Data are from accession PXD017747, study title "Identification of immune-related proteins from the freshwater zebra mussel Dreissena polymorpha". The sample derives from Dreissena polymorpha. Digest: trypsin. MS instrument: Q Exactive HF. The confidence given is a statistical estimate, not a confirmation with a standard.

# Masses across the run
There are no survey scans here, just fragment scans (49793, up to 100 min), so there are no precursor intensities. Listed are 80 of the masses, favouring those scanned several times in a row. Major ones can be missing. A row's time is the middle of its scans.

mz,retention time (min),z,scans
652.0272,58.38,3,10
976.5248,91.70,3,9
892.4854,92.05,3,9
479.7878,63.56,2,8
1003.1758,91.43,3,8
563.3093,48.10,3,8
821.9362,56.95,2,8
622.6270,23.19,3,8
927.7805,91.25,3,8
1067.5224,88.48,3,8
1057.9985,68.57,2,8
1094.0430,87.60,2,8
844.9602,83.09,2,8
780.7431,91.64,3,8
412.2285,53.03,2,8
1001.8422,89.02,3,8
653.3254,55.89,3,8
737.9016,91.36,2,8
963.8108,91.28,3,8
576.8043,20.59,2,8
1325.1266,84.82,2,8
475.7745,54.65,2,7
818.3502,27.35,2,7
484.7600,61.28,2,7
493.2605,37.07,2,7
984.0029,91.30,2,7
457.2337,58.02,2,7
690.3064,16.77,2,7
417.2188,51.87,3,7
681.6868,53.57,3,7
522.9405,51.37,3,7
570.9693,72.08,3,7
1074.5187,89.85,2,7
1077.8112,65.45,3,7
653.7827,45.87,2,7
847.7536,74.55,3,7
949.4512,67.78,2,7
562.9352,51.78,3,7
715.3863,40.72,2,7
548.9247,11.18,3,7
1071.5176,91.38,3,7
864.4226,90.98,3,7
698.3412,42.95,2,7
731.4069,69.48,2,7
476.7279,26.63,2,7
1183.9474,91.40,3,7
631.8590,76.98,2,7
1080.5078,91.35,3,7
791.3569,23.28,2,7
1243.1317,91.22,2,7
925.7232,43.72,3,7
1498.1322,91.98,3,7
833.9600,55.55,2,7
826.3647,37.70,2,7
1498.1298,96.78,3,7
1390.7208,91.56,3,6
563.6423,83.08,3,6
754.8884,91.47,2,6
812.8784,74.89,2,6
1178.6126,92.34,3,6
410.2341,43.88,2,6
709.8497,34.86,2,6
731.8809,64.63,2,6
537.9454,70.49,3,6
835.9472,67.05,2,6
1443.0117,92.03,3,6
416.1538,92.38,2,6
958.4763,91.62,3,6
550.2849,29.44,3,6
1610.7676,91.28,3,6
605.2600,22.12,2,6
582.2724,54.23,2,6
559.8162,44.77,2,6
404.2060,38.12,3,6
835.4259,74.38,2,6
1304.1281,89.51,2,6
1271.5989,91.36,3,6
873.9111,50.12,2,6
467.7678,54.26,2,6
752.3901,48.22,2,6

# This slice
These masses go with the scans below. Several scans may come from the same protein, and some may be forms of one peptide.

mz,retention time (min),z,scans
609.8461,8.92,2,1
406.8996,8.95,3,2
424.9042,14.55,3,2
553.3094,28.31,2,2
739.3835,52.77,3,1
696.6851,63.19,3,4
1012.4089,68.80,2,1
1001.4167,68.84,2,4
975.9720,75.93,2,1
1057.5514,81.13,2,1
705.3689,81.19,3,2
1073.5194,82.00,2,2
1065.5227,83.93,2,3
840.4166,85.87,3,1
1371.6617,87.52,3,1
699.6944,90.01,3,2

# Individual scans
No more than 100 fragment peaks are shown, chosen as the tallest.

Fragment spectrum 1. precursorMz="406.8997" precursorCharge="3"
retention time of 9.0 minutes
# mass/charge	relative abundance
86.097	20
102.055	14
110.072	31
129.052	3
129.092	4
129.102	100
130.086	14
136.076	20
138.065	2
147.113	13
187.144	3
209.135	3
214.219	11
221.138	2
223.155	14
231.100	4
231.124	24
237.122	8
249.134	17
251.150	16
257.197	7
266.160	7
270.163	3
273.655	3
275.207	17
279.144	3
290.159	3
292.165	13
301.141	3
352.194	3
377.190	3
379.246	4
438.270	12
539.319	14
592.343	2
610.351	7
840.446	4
Assignment: KHLTEATYKK
Conf.: 99%
Source protein: Arginine kinase (DPMN_045310, A0A9D4I1A3)
Ion assignments: 129.102 -> y1-H2O+, 110.072 -> Imm-H, 136.076 -> Imm-Y, 86.097 -> Imm-L/I, 275.207 -> y2+, 249.134 -> b2-NH3+, 251.150 -> internal HL, 130.086 -> y1-NH3+, 102.055 -> Imm-E, 223.155 -> internal HL-CO, 539.319 -> y4+, 292.165 -> internal YK, 147.113 -> y1+, 438.270 -> y3+, 266.160 -> b2+, 610.351 -> y5+, 257.197 -> y2-H2O+, 379.246 -> b3+, 840.446 -> y7+, 270.163 -> y4++, 352.194 -> internal HLT, 592.343 -> y5-H2O+

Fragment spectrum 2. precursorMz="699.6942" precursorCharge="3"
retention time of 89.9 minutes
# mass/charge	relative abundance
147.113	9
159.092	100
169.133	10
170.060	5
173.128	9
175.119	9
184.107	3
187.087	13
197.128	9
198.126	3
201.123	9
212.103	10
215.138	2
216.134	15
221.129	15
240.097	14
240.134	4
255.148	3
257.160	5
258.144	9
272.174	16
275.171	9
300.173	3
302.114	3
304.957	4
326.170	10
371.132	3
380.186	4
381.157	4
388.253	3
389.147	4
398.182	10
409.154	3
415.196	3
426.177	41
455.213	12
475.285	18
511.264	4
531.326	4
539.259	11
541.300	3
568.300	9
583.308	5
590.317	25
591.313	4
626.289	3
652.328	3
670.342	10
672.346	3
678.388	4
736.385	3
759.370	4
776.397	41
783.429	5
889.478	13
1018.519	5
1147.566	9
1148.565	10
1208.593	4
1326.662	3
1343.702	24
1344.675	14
Assignment: [Gln->pyro-Glu]-QQWISKPVEELWDSLQK
Conf.: 99%
Source protein: Arginine kinase (DPMN_045310, A0A9D4I1A3)
Ion assignments: 159.092 -> Imm-W, 426.177 -> b3+, 776.397 -> y6+, 590.317 -> y5+, 1343.702 -> y11+, 475.285 -> y4+, 272.174 -> internal WI-CO, 216.134 -> internal SK, 240.097 -> b2+, 889.478 -> y7+, 455.213 -> internal PVEE, 539.259 -> b4+, 1148.565 -> y9+ M+1, 326.170 -> internal PVE, 212.103 -> a2+, 398.182 -> a3+, 169.133 -> internal PV-CO, 568.300 -> internal PVEEL, 173.128 -> internal IS-CO, 147.113 -> y1+, 201.123 -> internal IS, 275.171 -> y2+, 197.128 -> internal PV, 1147.566 -> y9+, 258.144 -> y2-NH3+, 257.160 -> y2-H2O+, 1018.519 -> y8+, 380.186 -> y6-NH3++, 389.147 -> internal WDS, 511.264 -> a4+, 759.370 -> y6-NH3+, 1208.593 -> b10+, 652.328 -> b11-H2O++, 371.132 -> internal WDS-H2O, 626.289 -> b5+, 409.154 -> b3-NH3+, 736.385 -> y12++, 1326.662 -> y11-NH3+, 672.346 -> y11++, 388.253 -> y3+, 300.173 -> internal WI, 302.114 -> internal WD, 415.196 -> internal LWD, 198.126 -> internal SK-H2O

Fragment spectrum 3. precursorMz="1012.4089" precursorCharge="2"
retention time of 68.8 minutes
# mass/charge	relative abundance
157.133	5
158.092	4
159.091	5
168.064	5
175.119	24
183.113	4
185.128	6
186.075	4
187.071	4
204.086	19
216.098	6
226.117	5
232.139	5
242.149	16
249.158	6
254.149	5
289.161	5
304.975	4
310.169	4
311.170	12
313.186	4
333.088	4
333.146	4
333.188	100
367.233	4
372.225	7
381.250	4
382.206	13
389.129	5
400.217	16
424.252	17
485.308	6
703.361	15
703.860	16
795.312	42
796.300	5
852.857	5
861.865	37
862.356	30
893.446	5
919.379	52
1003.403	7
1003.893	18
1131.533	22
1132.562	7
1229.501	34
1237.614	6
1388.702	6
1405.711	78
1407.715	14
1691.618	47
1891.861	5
Assignment: ADDSVLGDAGGYSC[Carbamidomethyl]WDTGR with a sodium ion in place of a proton (+21.982 Da); the site is not settled
Conf.: 35%
Source protein: Arginine kinase (DPMN_045310, A0A9D4I1A3), if the peptide is right
Ion assignments: 333.188 -> y3+, 919.379 -> y17++, 1691.618 -> b16+, 795.312 -> b8+, 861.865 -> y16++, 1229.501 -> y11+, 175.119 -> y1+, 1003.893 -> p-NH3++, 1003.403 -> p-H2O++, 389.129 -> b4+, 232.139 -> y2+, 852.857 -> y16-H2O++, 159.091 -> Imm-W, 158.092 -> y1-NH3+, 187.071 -> b2+

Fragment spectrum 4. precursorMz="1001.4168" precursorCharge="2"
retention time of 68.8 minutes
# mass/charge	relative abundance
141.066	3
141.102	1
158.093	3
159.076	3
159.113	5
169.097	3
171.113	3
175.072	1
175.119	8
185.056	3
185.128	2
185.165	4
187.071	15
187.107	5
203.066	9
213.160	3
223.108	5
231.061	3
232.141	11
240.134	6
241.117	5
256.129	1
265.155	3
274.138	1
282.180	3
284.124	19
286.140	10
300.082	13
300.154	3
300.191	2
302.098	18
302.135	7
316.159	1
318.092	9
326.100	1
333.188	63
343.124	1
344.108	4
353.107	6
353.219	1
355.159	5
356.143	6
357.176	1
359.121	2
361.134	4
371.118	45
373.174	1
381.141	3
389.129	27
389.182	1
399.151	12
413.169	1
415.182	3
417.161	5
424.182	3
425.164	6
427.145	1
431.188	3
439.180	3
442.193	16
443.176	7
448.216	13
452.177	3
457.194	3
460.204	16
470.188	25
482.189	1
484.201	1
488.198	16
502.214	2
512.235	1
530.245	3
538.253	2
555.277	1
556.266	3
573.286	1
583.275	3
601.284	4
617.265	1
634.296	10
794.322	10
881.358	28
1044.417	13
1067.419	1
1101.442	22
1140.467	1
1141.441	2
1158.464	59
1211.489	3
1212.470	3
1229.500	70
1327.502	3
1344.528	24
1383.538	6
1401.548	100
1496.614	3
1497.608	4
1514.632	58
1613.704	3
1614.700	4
Assignment: ADDSVLGDAGGYSC[Carbamidomethyl]WDTGR
Conf.: 99%
Source protein: Arginine kinase (DPMN_045310, A0A9D4I1A3)
Ion assignments: 1401.548 -> y13+, 1229.500 -> y11+, 333.188 -> y3+, 1158.464 -> y10+, 1514.632 -> y14+, 371.118 -> b4-H2O+, 881.358 -> y7+, 389.129 -> b4+, 470.188 -> b5-H2O+, 1344.528 -> y12+, 1101.442 -> y9+, 284.124 -> internal DSV-H2O, 302.098 -> b3+, 460.204 -> a5+, 488.198 -> b5+, 187.071 -> b2+, 448.216 -> y4+, 1044.417 -> y8+, 300.082 -> internal DDS-H2O, 232.141 -> y2+, 634.296 -> y5+, 794.322 -> y6+, 286.140 -> internal LGD, 318.092 -> internal DDS, 203.066 -> internal DS, 175.119 -> y1+, 302.135 -> internal DSV, 1383.538 -> y13-H2O+, 187.107 -> internal SV, 159.113 -> internal SV-CO, 417.161 -> internal DDSV, 361.134 -> a4+, 1614.700 -> y15+ M+1, 185.165 -> internal VL-CO, 1497.608 -> y14-NH3+, 601.284 -> b6+, 159.076 -> a2+, 169.097 -> internal SV-H2O, 1613.704 -> y15+, 1327.502 -> y12-NH3+, 171.113 -> internal LG, 1496.614 -> y14-H2O+, 213.160 -> internal VL, 282.180 -> internal SVL-H2O, 1211.489 -> y11-H2O+, 185.056 -> internal DS-H2O, 1212.470 -> y11-NH3+, 231.061 -> internal DD, 583.275 -> b6-H2O+, 158.093 -> y1-NH3+, 431.188 -> y4-NH3+, 300.191 -> internal SVL, 1141.441 -> y10-NH3+, 316.159 -> y3-NH3+, 573.286 -> a6+, 617.265 -> y5-NH3+, 357.176 -> internal LGDA, 175.072 -> internal DS-CO

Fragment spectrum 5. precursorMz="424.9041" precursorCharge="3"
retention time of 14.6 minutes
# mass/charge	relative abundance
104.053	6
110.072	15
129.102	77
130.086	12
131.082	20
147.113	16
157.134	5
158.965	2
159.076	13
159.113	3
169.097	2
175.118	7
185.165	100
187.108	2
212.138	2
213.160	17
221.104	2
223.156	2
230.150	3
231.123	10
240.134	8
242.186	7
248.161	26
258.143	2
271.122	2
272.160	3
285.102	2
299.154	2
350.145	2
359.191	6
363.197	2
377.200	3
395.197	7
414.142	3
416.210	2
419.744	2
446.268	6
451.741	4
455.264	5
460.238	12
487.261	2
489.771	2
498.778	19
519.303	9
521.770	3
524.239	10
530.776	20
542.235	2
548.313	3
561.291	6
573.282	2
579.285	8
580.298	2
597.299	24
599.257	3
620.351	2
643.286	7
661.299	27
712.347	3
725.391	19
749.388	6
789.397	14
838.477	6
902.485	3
Assignment: LVSAIKHM[Oxidation]ETK
Conf.: 99%
Source protein: Arginine kinase (DPMN_045310, A0A9D4I1A3)
Ion assignments: 185.165 -> a2+, 129.102 -> y1-H2O+, 661.299 -> y5+, 248.161 -> y2+, 597.299 -> y5-CH4SO+, 131.082 -> internal SA-CO, 530.776 -> y9++, 498.778 -> y9-CH4SO++, 725.391 -> y6-CH4SO+, 213.160 -> b2+, 147.113 -> y1+, 110.072 -> Imm-H, 789.397 -> y6+, 159.076 -> internal SA, 460.238 -> y4-CH4SO+, 130.086 -> y1-NH3+, 524.239 -> y4+, 240.134 -> internal VSA-H2O, 395.197 -> y6++, 643.286 -> y5-H2O+, 242.186 -> internal IK, 838.477 -> y7-CH4SO+, 359.191 -> y3-H2O+, 104.053 -> Imm-M, 455.264 -> y8-CH4SO++, 451.741 -> y7++, 902.485 -> y7+, 230.150 -> y2-H2O+, 272.160 -> internal SAI, 159.113 -> internal VS-CO, 414.142 -> internal HM[Oxidation]E, 377.200 -> y3+, 521.770 -> y9-H2O++, 487.261 -> y8++, 258.143 -> internal VSA, 285.102 -> internal HM[Oxidation], 419.744 -> y7-CH4SO++, 187.108 -> internal VS, 542.235 -> internal KHM[Oxidation]E, 169.097 -> internal VS-H2O

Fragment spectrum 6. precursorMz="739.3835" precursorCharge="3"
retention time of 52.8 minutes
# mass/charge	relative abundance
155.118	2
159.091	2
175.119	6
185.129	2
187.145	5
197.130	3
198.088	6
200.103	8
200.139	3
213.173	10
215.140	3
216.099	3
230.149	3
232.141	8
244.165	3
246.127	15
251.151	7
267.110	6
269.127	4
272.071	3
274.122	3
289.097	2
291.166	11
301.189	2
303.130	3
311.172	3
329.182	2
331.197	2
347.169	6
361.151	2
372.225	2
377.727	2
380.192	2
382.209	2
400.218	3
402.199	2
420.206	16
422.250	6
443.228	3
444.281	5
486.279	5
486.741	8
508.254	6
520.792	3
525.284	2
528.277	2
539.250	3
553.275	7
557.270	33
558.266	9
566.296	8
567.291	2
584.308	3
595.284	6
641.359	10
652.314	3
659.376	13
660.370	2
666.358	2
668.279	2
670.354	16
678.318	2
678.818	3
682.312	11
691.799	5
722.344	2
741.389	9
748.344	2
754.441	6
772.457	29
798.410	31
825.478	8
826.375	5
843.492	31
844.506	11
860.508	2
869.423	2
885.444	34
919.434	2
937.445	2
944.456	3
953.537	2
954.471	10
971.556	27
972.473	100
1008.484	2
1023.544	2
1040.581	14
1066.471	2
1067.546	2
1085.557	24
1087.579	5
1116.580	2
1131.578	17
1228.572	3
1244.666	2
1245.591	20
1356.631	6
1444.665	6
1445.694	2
Assignment: KTTLGGTLAQC[Carbamidomethyl]ISSGALHEGSK
Conf.: 99%
Source protein: Arginine kinase (DPMN_045310, A0A9D4I1A3)
Ion assignments: 972.473 -> y10+, 885.444 -> y9+, 557.270 -> y5+, 798.410 -> y8+, 843.492 -> b9+, 772.457 -> b8+, 971.556 -> b10+, 1085.557 -> y11+, 1245.591 -> y12+, 1131.578 -> b11+, 420.206 -> y4+, 670.354 -> y6+, 246.127 -> internal C[Carbamidomethyl]I-CO, 659.376 -> b7+, 291.166 -> y3+, 954.471 -> y10-H2O+, 641.359 -> b7-H2O+, 741.389 -> y7+, 486.741 -> y10++, 566.296 -> b11++, 825.478 -> b9-H2O+, 200.103 -> internal AQ, 251.151 -> internal LH, 754.441 -> b8-H2O+, 1356.631 -> y13-NH3+, 198.088 -> internal GGT-H2O, 422.250 -> b9++, 267.110 -> internal HE, 187.145 -> internal TL-CO, 444.281 -> b4+, 486.279 -> b10++, 443.228 -> y9++, 678.818 -> y13-NH3++, 1228.572 -> y12-NH3+, 216.099 -> internal GGT, 215.140 -> internal TL, 230.149 -> b2+, 197.130 -> internal TL-H2O, 303.130 -> internal SSGA, 274.122 -> internal C[Carbamidomethyl]I, 289.097 -> internal QC[Carbamidomethyl], 329.182 -> internal TLGG, 953.537 -> b10-H2O+, 380.192 -> internal LHE, 185.129 -> internal LA, 678.318 -> y13-H2O++, 361.151 -> internal C[Carbamidomethyl]IS, 1244.666 -> b12+, 666.358 -> b13++, 377.727 -> b8-H2O++, 1067.546 -> y11-H2O+, 331.197 -> b3+, 402.199 -> y4-H2O+

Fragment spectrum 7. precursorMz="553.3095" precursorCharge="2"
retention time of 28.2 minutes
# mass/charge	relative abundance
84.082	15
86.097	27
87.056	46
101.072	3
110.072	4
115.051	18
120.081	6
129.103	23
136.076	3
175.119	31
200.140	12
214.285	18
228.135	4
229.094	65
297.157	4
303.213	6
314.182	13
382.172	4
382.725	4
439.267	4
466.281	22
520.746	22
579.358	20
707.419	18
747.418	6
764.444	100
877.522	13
Assignment: GGNLGQIYKR
Conf.: 99%
Source protein: Arginine kinase (DPMN_045310, A0A9D4I1A3)
Ion assignments: 764.444 -> y6+, 229.094 -> b3+, 87.056 -> a2+, 175.119 -> y1+, 86.097 -> Imm-L/I, 466.281 -> y3+, 579.358 -> y4+, 707.419 -> y5+, 115.051 -> b2+, 84.082 -> Imm-K-NH3, 877.522 -> y7+, 200.140 -> internal NL-CO, 747.418 -> y6-NH3+, 303.213 -> y2+, 439.267 -> y7++, 228.135 -> internal NL, 382.725 -> y6++, 382.172 -> b5-NH3+, 136.076 -> Imm-Y, 101.072 -> Imm-Q

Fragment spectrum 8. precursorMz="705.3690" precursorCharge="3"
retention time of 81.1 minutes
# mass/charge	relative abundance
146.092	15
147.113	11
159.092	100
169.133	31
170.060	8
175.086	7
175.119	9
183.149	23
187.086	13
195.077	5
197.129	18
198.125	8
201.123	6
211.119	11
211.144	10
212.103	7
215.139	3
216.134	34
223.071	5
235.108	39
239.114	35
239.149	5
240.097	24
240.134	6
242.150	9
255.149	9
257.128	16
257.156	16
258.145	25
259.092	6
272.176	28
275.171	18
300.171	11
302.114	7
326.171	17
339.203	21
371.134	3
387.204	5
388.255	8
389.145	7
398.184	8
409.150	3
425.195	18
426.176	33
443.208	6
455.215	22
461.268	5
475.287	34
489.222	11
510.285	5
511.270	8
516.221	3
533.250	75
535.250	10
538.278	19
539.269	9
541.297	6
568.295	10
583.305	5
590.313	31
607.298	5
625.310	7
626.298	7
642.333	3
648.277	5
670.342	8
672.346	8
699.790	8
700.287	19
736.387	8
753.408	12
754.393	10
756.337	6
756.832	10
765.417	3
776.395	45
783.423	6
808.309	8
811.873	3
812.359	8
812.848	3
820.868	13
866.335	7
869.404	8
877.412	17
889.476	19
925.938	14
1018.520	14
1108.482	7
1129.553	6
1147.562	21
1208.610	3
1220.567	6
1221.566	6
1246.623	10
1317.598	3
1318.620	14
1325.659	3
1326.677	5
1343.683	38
Relative to scan 2, this peptide measures about 17.02 Da heavier. Shared peaks include that scan's y5+, y6+, y7+, y8+, y9+, y11+, y11++ and y12++. Shifted by that mass: scan 2's b2+ to 257.128, b3+ to 443.208.
Assignment: QQWISKPVEELWDSLQK
Conf.: 99%
Source protein: Arginine kinase (DPMN_045310, A0A9D4I1A3)
Ion assignments: 159.092 -> Imm-W, 776.395 -> y6+, 1343.683 -> y11+, 239.114 -> b2-H2O+, 216.134 -> internal SK, 475.287 -> y4+, 426.176 -> b3-NH3+, 590.313 -> y5+, 169.133 -> internal PV-CO, 272.176 -> internal WI-CO, 258.145 -> y2-NH3+, 240.097 -> b2-NH3+, 455.215 -> internal PVEE, 1147.562 -> y9+, 889.476 -> y7+, 538.278 -> b4-H2O+, 197.129 -> internal PV, 275.171 -> y2+, 425.195 -> b3-H2O+, 326.171 -> internal PVE, 257.128 -> b2+, 1018.520 -> y8+, 753.408 -> b6-H2O+, 147.113 -> y1+, 300.171 -> internal WI, 568.295 -> internal PVEEL, 754.393 -> b6-NH3+, 1246.623 -> y10+, 242.150 -> internal LQ, 198.125 -> internal SK-H2O, 736.387 -> y12++, 388.255 -> y3+, 672.346 -> y11++, 625.310 -> b5-H2O+, 389.145 -> internal WDS, 626.298 -> b5-NH3+, 302.114 -> internal WD, 443.208 -> b3+, 259.092 -> internal EE, 201.123 -> internal IS, 1129.553 -> y9-H2O+, 387.204 -> internal WIS, 371.134 -> internal WDS-H2O

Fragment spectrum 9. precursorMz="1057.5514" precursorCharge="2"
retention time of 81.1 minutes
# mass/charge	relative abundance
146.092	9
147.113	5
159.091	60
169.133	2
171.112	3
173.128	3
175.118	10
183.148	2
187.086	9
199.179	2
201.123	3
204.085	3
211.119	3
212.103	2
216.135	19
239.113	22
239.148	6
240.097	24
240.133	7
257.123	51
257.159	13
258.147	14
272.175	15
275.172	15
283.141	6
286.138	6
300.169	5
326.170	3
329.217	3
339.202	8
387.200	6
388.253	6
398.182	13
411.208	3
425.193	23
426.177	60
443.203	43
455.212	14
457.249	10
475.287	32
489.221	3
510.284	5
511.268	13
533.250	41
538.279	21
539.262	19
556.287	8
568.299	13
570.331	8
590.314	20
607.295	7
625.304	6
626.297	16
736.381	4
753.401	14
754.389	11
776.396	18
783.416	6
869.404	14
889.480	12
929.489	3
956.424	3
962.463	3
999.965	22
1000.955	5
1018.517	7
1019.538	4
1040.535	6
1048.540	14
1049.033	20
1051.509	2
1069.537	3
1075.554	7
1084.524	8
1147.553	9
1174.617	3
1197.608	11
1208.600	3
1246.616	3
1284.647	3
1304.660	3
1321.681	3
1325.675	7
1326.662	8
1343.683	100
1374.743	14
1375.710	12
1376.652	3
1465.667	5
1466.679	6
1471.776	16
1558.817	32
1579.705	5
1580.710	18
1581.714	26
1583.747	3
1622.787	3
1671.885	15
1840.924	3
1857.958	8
The same neutral mass as scan 8, at another charge and at about the same time. Shared peaks include that scan's y5+, y6+, y7+, y8+, y9+, y10+, y11+ and y12++.
Assignment: QQWISKPVEELWDSLQK
Conf.: 99%
Source protein: Arginine kinase (DPMN_045310, A0A9D4I1A3)
Ion assignments: 1343.683 -> y11+, 159.091 -> Imm-W, 426.177 -> b3-NH3+, 257.123 -> b2+, 443.203 -> b3+, 1558.817 -> y13+, 475.287 -> y4+, 240.097 -> b2-NH3+, 425.193 -> b3-H2O+, 239.113 -> b2-H2O+, 538.279 -> b4-H2O+, 1049.033 -> p-NH3++, 590.314 -> y5+, 216.135 -> internal SK, 539.262 -> b4-NH3+, 776.396 -> y6+, 1471.776 -> y12+, 626.297 -> b5-NH3+, 275.172 -> y2+, 1671.885 -> y14+, 272.175 -> internal WI-CO, 1048.540 -> p-H2O++, 258.147 -> y2-NH3+, 455.212 -> internal PVEE, 753.401 -> b6-H2O+, 568.299 -> internal PVEEL, 257.159 -> y2-H2O+, 889.480 -> y7+, 754.389 -> b6-NH3+, 1147.553 -> y9+, 1326.662 -> y11-NH3+, 556.287 -> b4+, 1857.958 -> y15+, 1018.517 -> y8+, 1325.675 -> y11-H2O+, 388.253 -> y3+, 625.304 -> b5-H2O+, 387.200 -> internal WIS, 300.169 -> internal WI, 147.113 -> y1+, 736.381 -> y12++, 173.128 -> internal IS-CO, 1622.787 -> b13-NH3+, 201.123 -> internal IS, 1208.600 -> b10-NH3+, 329.217 -> internal ISK, 1840.924 -> y15-NH3+, 1246.616 -> y10+, 326.170 -> internal PVE, 929.489 -> y15++, 1321.681 -> b11-NH3+

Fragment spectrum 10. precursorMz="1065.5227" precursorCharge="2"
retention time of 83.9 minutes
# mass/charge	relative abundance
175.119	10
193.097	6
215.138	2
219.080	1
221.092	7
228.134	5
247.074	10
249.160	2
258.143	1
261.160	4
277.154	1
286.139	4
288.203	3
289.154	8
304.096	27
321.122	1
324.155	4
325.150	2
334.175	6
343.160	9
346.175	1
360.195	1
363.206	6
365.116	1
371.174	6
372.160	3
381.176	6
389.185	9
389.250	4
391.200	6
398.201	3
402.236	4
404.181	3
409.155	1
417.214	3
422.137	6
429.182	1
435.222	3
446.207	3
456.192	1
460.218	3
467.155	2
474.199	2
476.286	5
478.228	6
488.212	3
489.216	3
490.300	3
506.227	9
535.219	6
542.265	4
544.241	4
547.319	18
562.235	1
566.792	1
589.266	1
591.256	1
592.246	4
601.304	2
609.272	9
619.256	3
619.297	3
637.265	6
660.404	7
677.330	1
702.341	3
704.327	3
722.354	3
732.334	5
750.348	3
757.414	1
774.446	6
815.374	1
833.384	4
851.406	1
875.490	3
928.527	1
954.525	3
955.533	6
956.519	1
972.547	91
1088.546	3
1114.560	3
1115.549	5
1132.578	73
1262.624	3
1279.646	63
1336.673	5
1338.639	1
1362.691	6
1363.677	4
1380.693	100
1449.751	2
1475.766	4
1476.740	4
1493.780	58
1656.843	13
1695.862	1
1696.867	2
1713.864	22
Assignment: MDGLGYLTFC[Carbamidomethyl]PTNLGTTLR
Conf.: 99%
Source protein: Arginine kinase (DPMN_045310, A0A9D4I1A3)
Ion assignments: 1380.693 -> y12+, 972.547 -> y9+, 1132.578 -> y10+, 1279.646 -> y11+, 1493.780 -> y13+, 304.096 -> b3+, 1713.864 -> y15+, 547.319 -> y5+, 1656.843 -> y14+, 175.119 -> y1+, 247.074 -> b2+, 343.160 -> internal DGLG, 609.272 -> a6+, 221.092 -> internal GY, 660.404 -> y6+, 637.265 -> b6+, 334.175 -> internal LGY, 193.097 -> internal GY-CO, 1362.691 -> y12-H2O+, 774.446 -> y7+, 391.200 -> internal GLGY, 732.334 -> b7-H2O+, 228.134 -> internal NL, 1115.549 -> y10-NH3+, 1363.677 -> y12-NH3+, 389.250 -> y3+, 1476.740 -> y13-NH3+, 286.139 -> internal DGL, 1475.766 -> y13-H2O+, 833.384 -> b8-H2O+, 722.354 -> a7+, 619.256 -> b6-H2O+, 435.222 -> internal GYLT, 750.348 -> b7+, 875.490 -> y8+, 1114.560 -> y10-H2O+, 490.300 -> y4+, 1262.624 -> y11-NH3+, 288.203 -> y2+, 446.207 -> a5+, 1696.867 -> y15-H2O+ M+1, 215.138 -> internal LT, 249.160 -> internal YL-CO, 474.199 -> b5+, 456.192 -> b5-H2O+, 277.154 -> internal YL, 219.080 -> a2+, 1695.862 -> y15-H2O+, 566.792 -> y10++, 409.155 -> internal TFC[Carbamidomethyl], 757.414 -> y7-NH3+

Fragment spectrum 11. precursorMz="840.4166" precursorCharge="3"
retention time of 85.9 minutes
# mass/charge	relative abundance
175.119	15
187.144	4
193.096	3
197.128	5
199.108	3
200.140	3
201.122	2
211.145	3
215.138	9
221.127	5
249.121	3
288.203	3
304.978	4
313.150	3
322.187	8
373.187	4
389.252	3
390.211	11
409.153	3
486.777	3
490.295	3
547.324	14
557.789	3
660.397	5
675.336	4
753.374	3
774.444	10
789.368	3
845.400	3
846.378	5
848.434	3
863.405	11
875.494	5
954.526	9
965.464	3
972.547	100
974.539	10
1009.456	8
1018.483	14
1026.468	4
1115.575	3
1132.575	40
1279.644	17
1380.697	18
Against scan 10, this peptide measures about 389.20 Da heavier. The peaks in common include that scan's y5+, y6+, y7+, y8+, y9+, y10+, y11+ and y12+. Shifted by that mass: scan 10's b5+ to 863.405 (b8+ here), b6+ to 1026.468 (b9+ here).
Assignment: FAK[Carbamyl]MDGLGYLTFC[Carbamidomethyl]PTNLGTTLR
Conf.: 85%
Alternatives: [Carbamyl]-FAKMDGLGYLTFC[Carbamidomethyl]PTNLGTTLR - 5%
Source protein: Arginine kinase (DPMN_045310, A0A9D4I1A3)
Ion assignments (top candidate): 972.547 -> y9+, 1132.575 -> y10+, 1380.697 -> y12+, 1279.644 -> y11+, 175.119 -> y1+, 547.324 -> y5+, 390.211 -> b3+, 863.405 -> b8+, 774.444 -> y7+, 215.138 -> internal LT, 954.526 -> y9-H2O+, 322.187 -> y6-NH3++, 846.378 -> b8-NH3+, 221.127 -> internal TF-CO, 660.397 -> y6+, 875.494 -> y8+, 197.128 -> internal LT-H2O, 1026.468 -> b9+, 187.144 -> internal LT-CO, 373.187 -> b3-NH3+, 845.400 -> b8-H2O+, 789.368 -> b7-NH3+, 249.121 -> internal TF, 313.150 -> internal PTN, 490.295 -> y4+, 486.777 -> y9++, 557.789 -> y10-H2O++, 848.434 -> y15-H2O++, 389.252 -> y3+, 409.153 -> internal TFC[Carbamidomethyl], 199.108 -> internal PT, 288.203 -> y2+

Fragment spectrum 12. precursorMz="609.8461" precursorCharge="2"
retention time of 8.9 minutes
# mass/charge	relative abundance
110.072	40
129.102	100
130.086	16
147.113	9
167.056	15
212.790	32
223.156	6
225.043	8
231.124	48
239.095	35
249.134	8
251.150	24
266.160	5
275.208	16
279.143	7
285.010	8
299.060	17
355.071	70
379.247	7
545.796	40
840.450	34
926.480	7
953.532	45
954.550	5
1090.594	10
Same neutral mass as scan 1, at another charge and at about the same time. Recurring here: that scan's b2+, b3+, y1+, y2+ and y7+.
Assignment: KHLTEATYKK
Conf.: 99%
Source protein: Arginine kinase (DPMN_045310, A0A9D4I1A3)
Ion assignments: 129.102 -> y1-H2O+, 953.532 -> y8+, 110.072 -> Imm-H, 545.796 -> y9++, 840.450 -> y7+, 130.086 -> y1-NH3+, 275.208 -> y2+, 1090.594 -> y9+, 147.113 -> y1+, 249.134 -> b2-NH3+, 926.480 -> b8-H2O+, 379.247 -> b3+, 266.160 -> b2+

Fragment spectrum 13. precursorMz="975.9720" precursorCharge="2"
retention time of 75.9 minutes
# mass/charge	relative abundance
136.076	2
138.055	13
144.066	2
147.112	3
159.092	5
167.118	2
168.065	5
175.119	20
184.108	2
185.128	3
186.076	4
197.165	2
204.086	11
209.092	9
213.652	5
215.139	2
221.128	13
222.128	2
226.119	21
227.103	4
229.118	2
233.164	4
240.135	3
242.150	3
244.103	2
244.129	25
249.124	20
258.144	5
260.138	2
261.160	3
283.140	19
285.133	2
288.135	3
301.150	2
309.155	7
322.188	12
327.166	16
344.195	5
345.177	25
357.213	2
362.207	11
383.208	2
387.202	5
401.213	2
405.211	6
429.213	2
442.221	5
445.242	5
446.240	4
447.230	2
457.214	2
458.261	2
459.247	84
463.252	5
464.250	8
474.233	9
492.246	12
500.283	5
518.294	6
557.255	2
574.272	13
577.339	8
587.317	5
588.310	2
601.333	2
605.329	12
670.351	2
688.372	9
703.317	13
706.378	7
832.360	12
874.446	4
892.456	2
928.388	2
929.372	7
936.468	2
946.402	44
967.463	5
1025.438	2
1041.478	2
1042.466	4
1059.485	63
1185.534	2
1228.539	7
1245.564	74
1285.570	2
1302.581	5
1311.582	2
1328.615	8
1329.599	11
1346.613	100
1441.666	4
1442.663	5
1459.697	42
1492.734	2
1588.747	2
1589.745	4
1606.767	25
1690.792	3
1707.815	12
Assignment: DKTFLTWLNEEDHFR
Conf.: 99%
Source protein: Arginine kinase (DPMN_045310, A0A9D4I1A3)
Ion assignments: 1346.613 -> y10+, 459.247 -> y3+, 1245.564 -> y9+, 1059.485 -> y8+, 946.402 -> y7+, 1459.697 -> y11+, 345.177 -> b3+, 244.129 -> b2+, 1606.767 -> y12+, 226.119 -> b2-H2O+, 175.119 -> y1+, 249.124 -> internal TF, 327.166 -> b3-H2O+, 221.128 -> internal TF-CO, 574.272 -> y4+, 703.317 -> y5+, 322.188 -> y2+, 492.246 -> b4+, 1707.815 -> y13+, 832.360 -> y6+, 605.329 -> b5+, 362.207 -> internal TFL, 1329.599 -> y10-NH3+, 474.233 -> b4-H2O+, 688.372 -> b6-H2O+, 464.250 -> a4+, 577.339 -> a5+, 929.372 -> y7-NH3+, 1228.539 -> y9-NH3+, 706.378 -> b6+, 344.195 -> internal TFL-H2O, 967.463 -> p-NH3++, 1442.663 -> y11-NH3+, 587.317 -> b5-H2O+, 463.252 -> internal TFLT, 159.092 -> Imm-W, 442.221 -> y3-NH3+, 1589.745 -> y12-NH3+, 874.446 -> b7-H2O+, 227.103 -> b2-NH3+, 1042.466 -> y8-NH3+, 233.164 -> internal FL-CO, 1690.792 -> y13-NH3+, 288.135 -> internal TW, 261.160 -> internal FL, 892.456 -> b7+, 1041.478 -> y8-H2O+, 260.138 -> internal TW-CO, 285.133 -> internal HF, 928.388 -> y7-H2O+, 1588.747 -> y12-H2O+, 215.139 -> internal LT

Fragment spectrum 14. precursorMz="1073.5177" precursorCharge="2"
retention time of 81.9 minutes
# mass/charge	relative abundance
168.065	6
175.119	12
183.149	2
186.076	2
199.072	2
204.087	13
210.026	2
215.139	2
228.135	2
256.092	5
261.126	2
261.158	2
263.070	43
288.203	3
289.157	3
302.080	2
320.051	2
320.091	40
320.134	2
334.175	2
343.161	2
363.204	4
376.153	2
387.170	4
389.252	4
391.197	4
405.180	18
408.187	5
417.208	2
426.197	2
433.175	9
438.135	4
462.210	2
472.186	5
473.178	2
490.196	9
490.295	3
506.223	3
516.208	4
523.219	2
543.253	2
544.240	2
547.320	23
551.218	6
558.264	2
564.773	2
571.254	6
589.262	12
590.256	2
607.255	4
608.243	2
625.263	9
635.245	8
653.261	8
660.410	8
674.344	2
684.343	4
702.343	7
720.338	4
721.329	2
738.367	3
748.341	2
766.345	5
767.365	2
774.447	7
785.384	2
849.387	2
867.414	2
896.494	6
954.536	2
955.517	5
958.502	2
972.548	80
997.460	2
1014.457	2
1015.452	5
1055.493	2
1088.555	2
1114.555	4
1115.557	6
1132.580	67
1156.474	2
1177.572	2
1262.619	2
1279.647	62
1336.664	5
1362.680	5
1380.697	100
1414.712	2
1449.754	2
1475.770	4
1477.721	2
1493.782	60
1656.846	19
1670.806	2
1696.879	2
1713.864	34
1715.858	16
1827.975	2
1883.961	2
Compared with scan 10, the neutral mass is about 15.99 Da heavier. The peaks in common include scan 10's y7+, y9+, y10+, y11+, y12+, y13+, y14+ and y15+. Shifted by that mass: scan 10's b2+ to 263.070, b3+ to 320.091, b5+ to 490.196, b6+ to 653.261, b7+ to 766.345.
Assignment: M[Oxidation]DGLGYLTFC[Carbamidomethyl]PTNLGTTLR
Conf.: 99%
Source protein: Arginine kinase (DPMN_045310, A0A9D4I1A3)
Ion assignments: 1380.697 -> y12+, 972.548 -> y9+, 1132.580 -> y10+, 1279.647 -> y11+, 1493.782 -> y13+, 263.070 -> b2+, 320.091 -> b3+, 1713.864 -> y15+, 547.320 -> y5+, 1656.846 -> y14+, 405.180 -> a4+, 589.262 -> b6-CH4SO+, 175.119 -> y1+, 433.175 -> b4+, 490.196 -> b5+, 625.263 -> a6+, 635.245 -> b6-H2O+, 660.410 -> y6+, 653.261 -> b6+, 774.447 -> y7+, 702.343 -> b7-CH4SO+, 1115.557 -> y10-NH3+, 1362.680 -> y12-H2O+, 256.092 -> b3-CH4SO+, 955.517 -> y9-NH3+, 472.186 -> b5-H2O+, 766.345 -> b7+, 389.252 -> y3+, 1475.770 -> y13-H2O+, 391.197 -> internal GLGY, 288.203 -> y2+, 490.295 -> y4+, 215.139 -> internal LT, 849.387 -> b8-H2O+, 334.175 -> internal LGY, 228.135 -> internal NL, 343.161 -> internal DGLG, 302.080 -> b3-H2O+, 1262.619 -> y11-NH3+, 1883.961 -> y17+, 1014.457 -> b9+, 426.197 -> b5-CH4SO+, 473.178 -> internal C[Carbamidomethyl]PTN, 748.341 -> b7-H2O+, 199.072 -> b2-CH4SO+, 1156.474 -> b10-H2O+, 954.536 -> y9-H2O+

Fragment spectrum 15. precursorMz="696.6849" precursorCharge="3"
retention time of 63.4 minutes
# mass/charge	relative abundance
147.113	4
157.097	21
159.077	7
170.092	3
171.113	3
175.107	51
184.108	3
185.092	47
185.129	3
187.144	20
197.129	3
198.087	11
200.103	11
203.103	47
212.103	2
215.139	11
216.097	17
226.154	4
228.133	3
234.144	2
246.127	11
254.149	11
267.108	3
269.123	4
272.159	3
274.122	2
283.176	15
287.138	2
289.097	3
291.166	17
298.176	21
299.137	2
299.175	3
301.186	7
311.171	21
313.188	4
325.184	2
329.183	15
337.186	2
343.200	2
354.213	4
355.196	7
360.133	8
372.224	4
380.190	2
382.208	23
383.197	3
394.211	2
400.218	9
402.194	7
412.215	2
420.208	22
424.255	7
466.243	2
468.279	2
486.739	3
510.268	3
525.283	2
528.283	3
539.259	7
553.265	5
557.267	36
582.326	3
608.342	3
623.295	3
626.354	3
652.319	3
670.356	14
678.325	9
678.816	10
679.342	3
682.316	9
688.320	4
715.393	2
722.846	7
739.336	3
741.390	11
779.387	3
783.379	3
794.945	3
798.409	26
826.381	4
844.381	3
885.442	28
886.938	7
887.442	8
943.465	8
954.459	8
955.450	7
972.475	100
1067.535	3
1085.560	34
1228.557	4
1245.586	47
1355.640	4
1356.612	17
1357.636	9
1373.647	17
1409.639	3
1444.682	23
Compared with scan 6, this peptide measures about 128.10 Da lighter. Recurring here: scan 6's y6+, y7+, y8+, y9+, y10+, y10++, y11+ and y12+. Shifted by that mass: scan 6's b3+ to 203.103 (b2+ here), b9+ to 715.393 (b8+ here).
Assignment: TTLGGTLAQC[Carbamidomethyl]ISSGALHEGSK
Conf.: 99%
Source protein: Arginine kinase (DPMN_045310, A0A9D4I1A3)
Ion assignments: 972.475 -> y10+, 175.107 -> a2+, 1245.586 -> y12+, 185.092 -> b2-H2O+, 203.103 -> b2+, 557.267 -> y5+, 1085.560 -> y11+, 885.442 -> y9+, 798.409 -> y8+, 1444.682 -> y14+, 420.208 -> y4+, 298.176 -> b3-H2O+, 187.144 -> internal TL-CO, 1373.647 -> y13+, 1356.612 -> y13-NH3+, 291.166 -> y3+, 216.097 -> internal GGT, 329.183 -> internal TLGG, 670.356 -> y6+, 254.149 -> internal TLG-H2O, 198.087 -> internal GGT-H2O, 741.390 -> y7+, 200.103 -> internal AQ, 215.139 -> internal TL, 246.127 -> internal C[Carbamidomethyl]I-CO, 678.816 -> y13-NH3++, 678.325 -> y13-H2O++, 887.442 -> y18++ M+1, 954.459 -> y10-H2O+, 360.133 -> internal AQC[Carbamidomethyl], 943.465 -> y19++, 955.450 -> y10-NH3+, 402.194 -> y4-H2O+, 159.077 -> internal GT, 539.259 -> y5-H2O+, 722.846 -> y14++, 355.196 -> b4-H2O+, 886.938 -> y18++, 1355.640 -> y13-H2O+, 147.113 -> y1+, 313.188 -> internal LAQ, 1228.557 -> y12-NH3+, 289.097 -> internal QC[Carbamidomethyl], 272.159 -> internal TLG, 626.354 -> b7-H2O+, 171.113 -> internal LG, 486.739 -> y10++, 623.295 -> y12++, 228.133 -> internal LGG, 267.108 -> internal HE, 779.387 -> y15++, 185.129 -> internal LA, 197.129 -> internal TL-H2O, 380.190 -> internal LHE, 343.200 -> internal GTLA, 234.144 -> y2+, 715.393 -> b8+, 412.215 -> b5-H2O+, 274.122 -> internal C[Carbamidomethyl]I

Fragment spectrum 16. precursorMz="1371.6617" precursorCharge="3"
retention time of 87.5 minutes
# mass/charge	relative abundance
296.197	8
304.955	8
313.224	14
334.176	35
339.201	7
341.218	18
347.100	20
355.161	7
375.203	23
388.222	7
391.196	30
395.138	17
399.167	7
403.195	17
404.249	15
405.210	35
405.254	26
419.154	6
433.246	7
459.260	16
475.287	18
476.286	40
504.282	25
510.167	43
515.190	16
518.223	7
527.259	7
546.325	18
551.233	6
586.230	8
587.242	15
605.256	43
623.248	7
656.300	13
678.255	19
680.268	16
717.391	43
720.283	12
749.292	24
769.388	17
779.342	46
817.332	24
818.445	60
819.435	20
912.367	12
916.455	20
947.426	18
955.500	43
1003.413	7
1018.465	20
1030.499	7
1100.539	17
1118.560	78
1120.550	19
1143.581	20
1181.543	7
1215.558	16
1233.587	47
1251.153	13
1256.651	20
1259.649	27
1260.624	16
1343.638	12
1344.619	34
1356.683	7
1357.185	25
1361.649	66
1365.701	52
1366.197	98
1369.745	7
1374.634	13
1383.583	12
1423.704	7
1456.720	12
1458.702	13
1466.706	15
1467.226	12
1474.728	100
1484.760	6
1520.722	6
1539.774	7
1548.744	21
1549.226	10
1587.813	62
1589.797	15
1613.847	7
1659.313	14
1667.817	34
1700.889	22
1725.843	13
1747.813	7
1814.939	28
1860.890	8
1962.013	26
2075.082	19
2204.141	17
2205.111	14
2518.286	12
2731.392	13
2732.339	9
Assignment: VGIYAC[Carbamidomethyl]DPAAYSDPDWKELFNLIIQDYHTGNAAGTVK
Conf.: 99%
Source protein: Arginine kinase (DPMN_045310, A0A9D4I1A3)
Ion assignments: 1474.728 -> y14+, 1366.197 -> y24++ M+1, 1118.560 -> y11+, 1361.649 -> y13+, 1587.813 -> y15+, 818.445 -> y9+, 1365.701 -> y24++, 1233.587 -> y12+, 779.342 -> b7+, 717.391 -> y8+, 605.256 -> internal PAAYSD, 955.500 -> y10+, 510.167 -> internal YAC[Carbamidomethyl]D, 476.286 -> a5+, 334.176 -> internal GIY, 405.210 -> internal GIYA, 1667.817 -> y30++, 1344.619 -> y13-NH3+, 1814.939 -> y17+, 1259.649 -> y22++, 1962.013 -> y18+, 504.282 -> b5+, 1357.185 -> y24-NH3++, 375.203 -> internal LFN, 1700.889 -> y16+, 1018.465 -> b10+, 347.100 -> internal AC[Carbamidomethyl]D, 2075.082 -> y19+, 546.325 -> y6+, 475.287 -> y5+, 947.426 -> b9+, 341.218 -> internal NLI, 403.195 -> internal PAAY, 1100.539 -> y11-H2O+, 2204.141 -> y20+, 769.388 -> internal PDWKEL, 395.138 -> internal YAC[Carbamidomethyl], 1215.558 -> y12-H2O+, 404.249 -> y4+, 1466.706 -> y26++, 1659.313 -> y30-NH3++, 1251.153 -> y22-NH3++, 656.300 -> internal PDWKE, 1383.583 -> b13+, 2518.286 -> y22+, 1456.720 -> y14-H2O+, 1343.638 -> y13-H2O+, 355.161 -> internal DPAA, 399.167 -> internal PDW, 1539.774 -> y27-NH3++, 1356.683 -> y24-H2O++, 527.259 -> internal PDWK, 433.246 -> b4+, 1181.543 -> b11+

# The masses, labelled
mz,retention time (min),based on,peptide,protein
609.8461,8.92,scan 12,KHLTEATYKK,Arginine kinase (A0A9D4I1A3)
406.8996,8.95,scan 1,KHLTEATYKK,Arginine kinase (A0A9D4I1A3)
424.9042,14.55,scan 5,LVSAIKHM[Oxidation]ETK,Arginine kinase (A0A9D4I1A3)
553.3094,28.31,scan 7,GGNLGQIYKR,Arginine kinase (A0A9D4I1A3)
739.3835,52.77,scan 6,KTTLGGTLAQC[Carbamidomethyl]ISSGALHEGSK,Arginine kinase (A0A9D4I1A3)
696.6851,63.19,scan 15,TTLGGTLAQC[Carbamidomethyl]ISSGALHEGSK,Arginine kinase (A0A9D4I1A3)
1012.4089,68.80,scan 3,ADDSVLGDAGGYSC[Carbamidomethyl]WDTGR with a sodium ion in place of a proton (+21.982 Da); the site is not settled (only a guess),"Arginine kinase (A0A9D4I1A3), if the peptide is right"
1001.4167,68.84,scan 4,ADDSVLGDAGGYSC[Carbamidomethyl]WDTGR,Arginine kinase (A0A9D4I1A3)
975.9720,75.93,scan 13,DKTFLTWLNEEDHFR,Arginine kinase (A0A9D4I1A3)
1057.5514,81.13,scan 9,QQWISKPVEELWDSLQK,Arginine kinase (A0A9D4I1A3)
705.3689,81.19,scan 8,QQWISKPVEELWDSLQK,Arginine kinase (A0A9D4I1A3)
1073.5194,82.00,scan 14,M[Oxidation]DGLGYLTFC[Carbamidomethyl]PTNLGTTLR,Arginine kinase (A0A9D4I1A3)
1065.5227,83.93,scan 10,MDGLGYLTFC[Carbamidomethyl]PTNLGTTLR,Arginine kinase (A0A9D4I1A3)
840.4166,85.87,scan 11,FAK[Carbamyl]MDGLGYLTFC[Carbamidomethyl]PTNLGTTLR (site uncertain),Arginine kinase (A0A9D4I1A3)
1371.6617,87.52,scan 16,VGIYAC[Carbamidomethyl]DPAAYSDPDWKELFNLIIQDYHTGNAAGTVK,Arginine kinase (A0A9D4I1A3)
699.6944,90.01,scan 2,[Gln->pyro-Glu]-QQWISKPVEELWDSLQK,Arginine kinase (A0A9D4I1A3)

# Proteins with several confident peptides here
- Scans 1, 2, 4, 5, 6, 7, 8, 9, 10, 11, 12, 13, 14, 15 and 16: 11 peptides of Arginine kinase (DPMN_045310, A0A9D4I1A3). These scans cover residues 51-67, 76-85, 90-148, 243-261, 268-282, 289-309 and 312-333 of its 765 residues. Scan 3 may belong here too.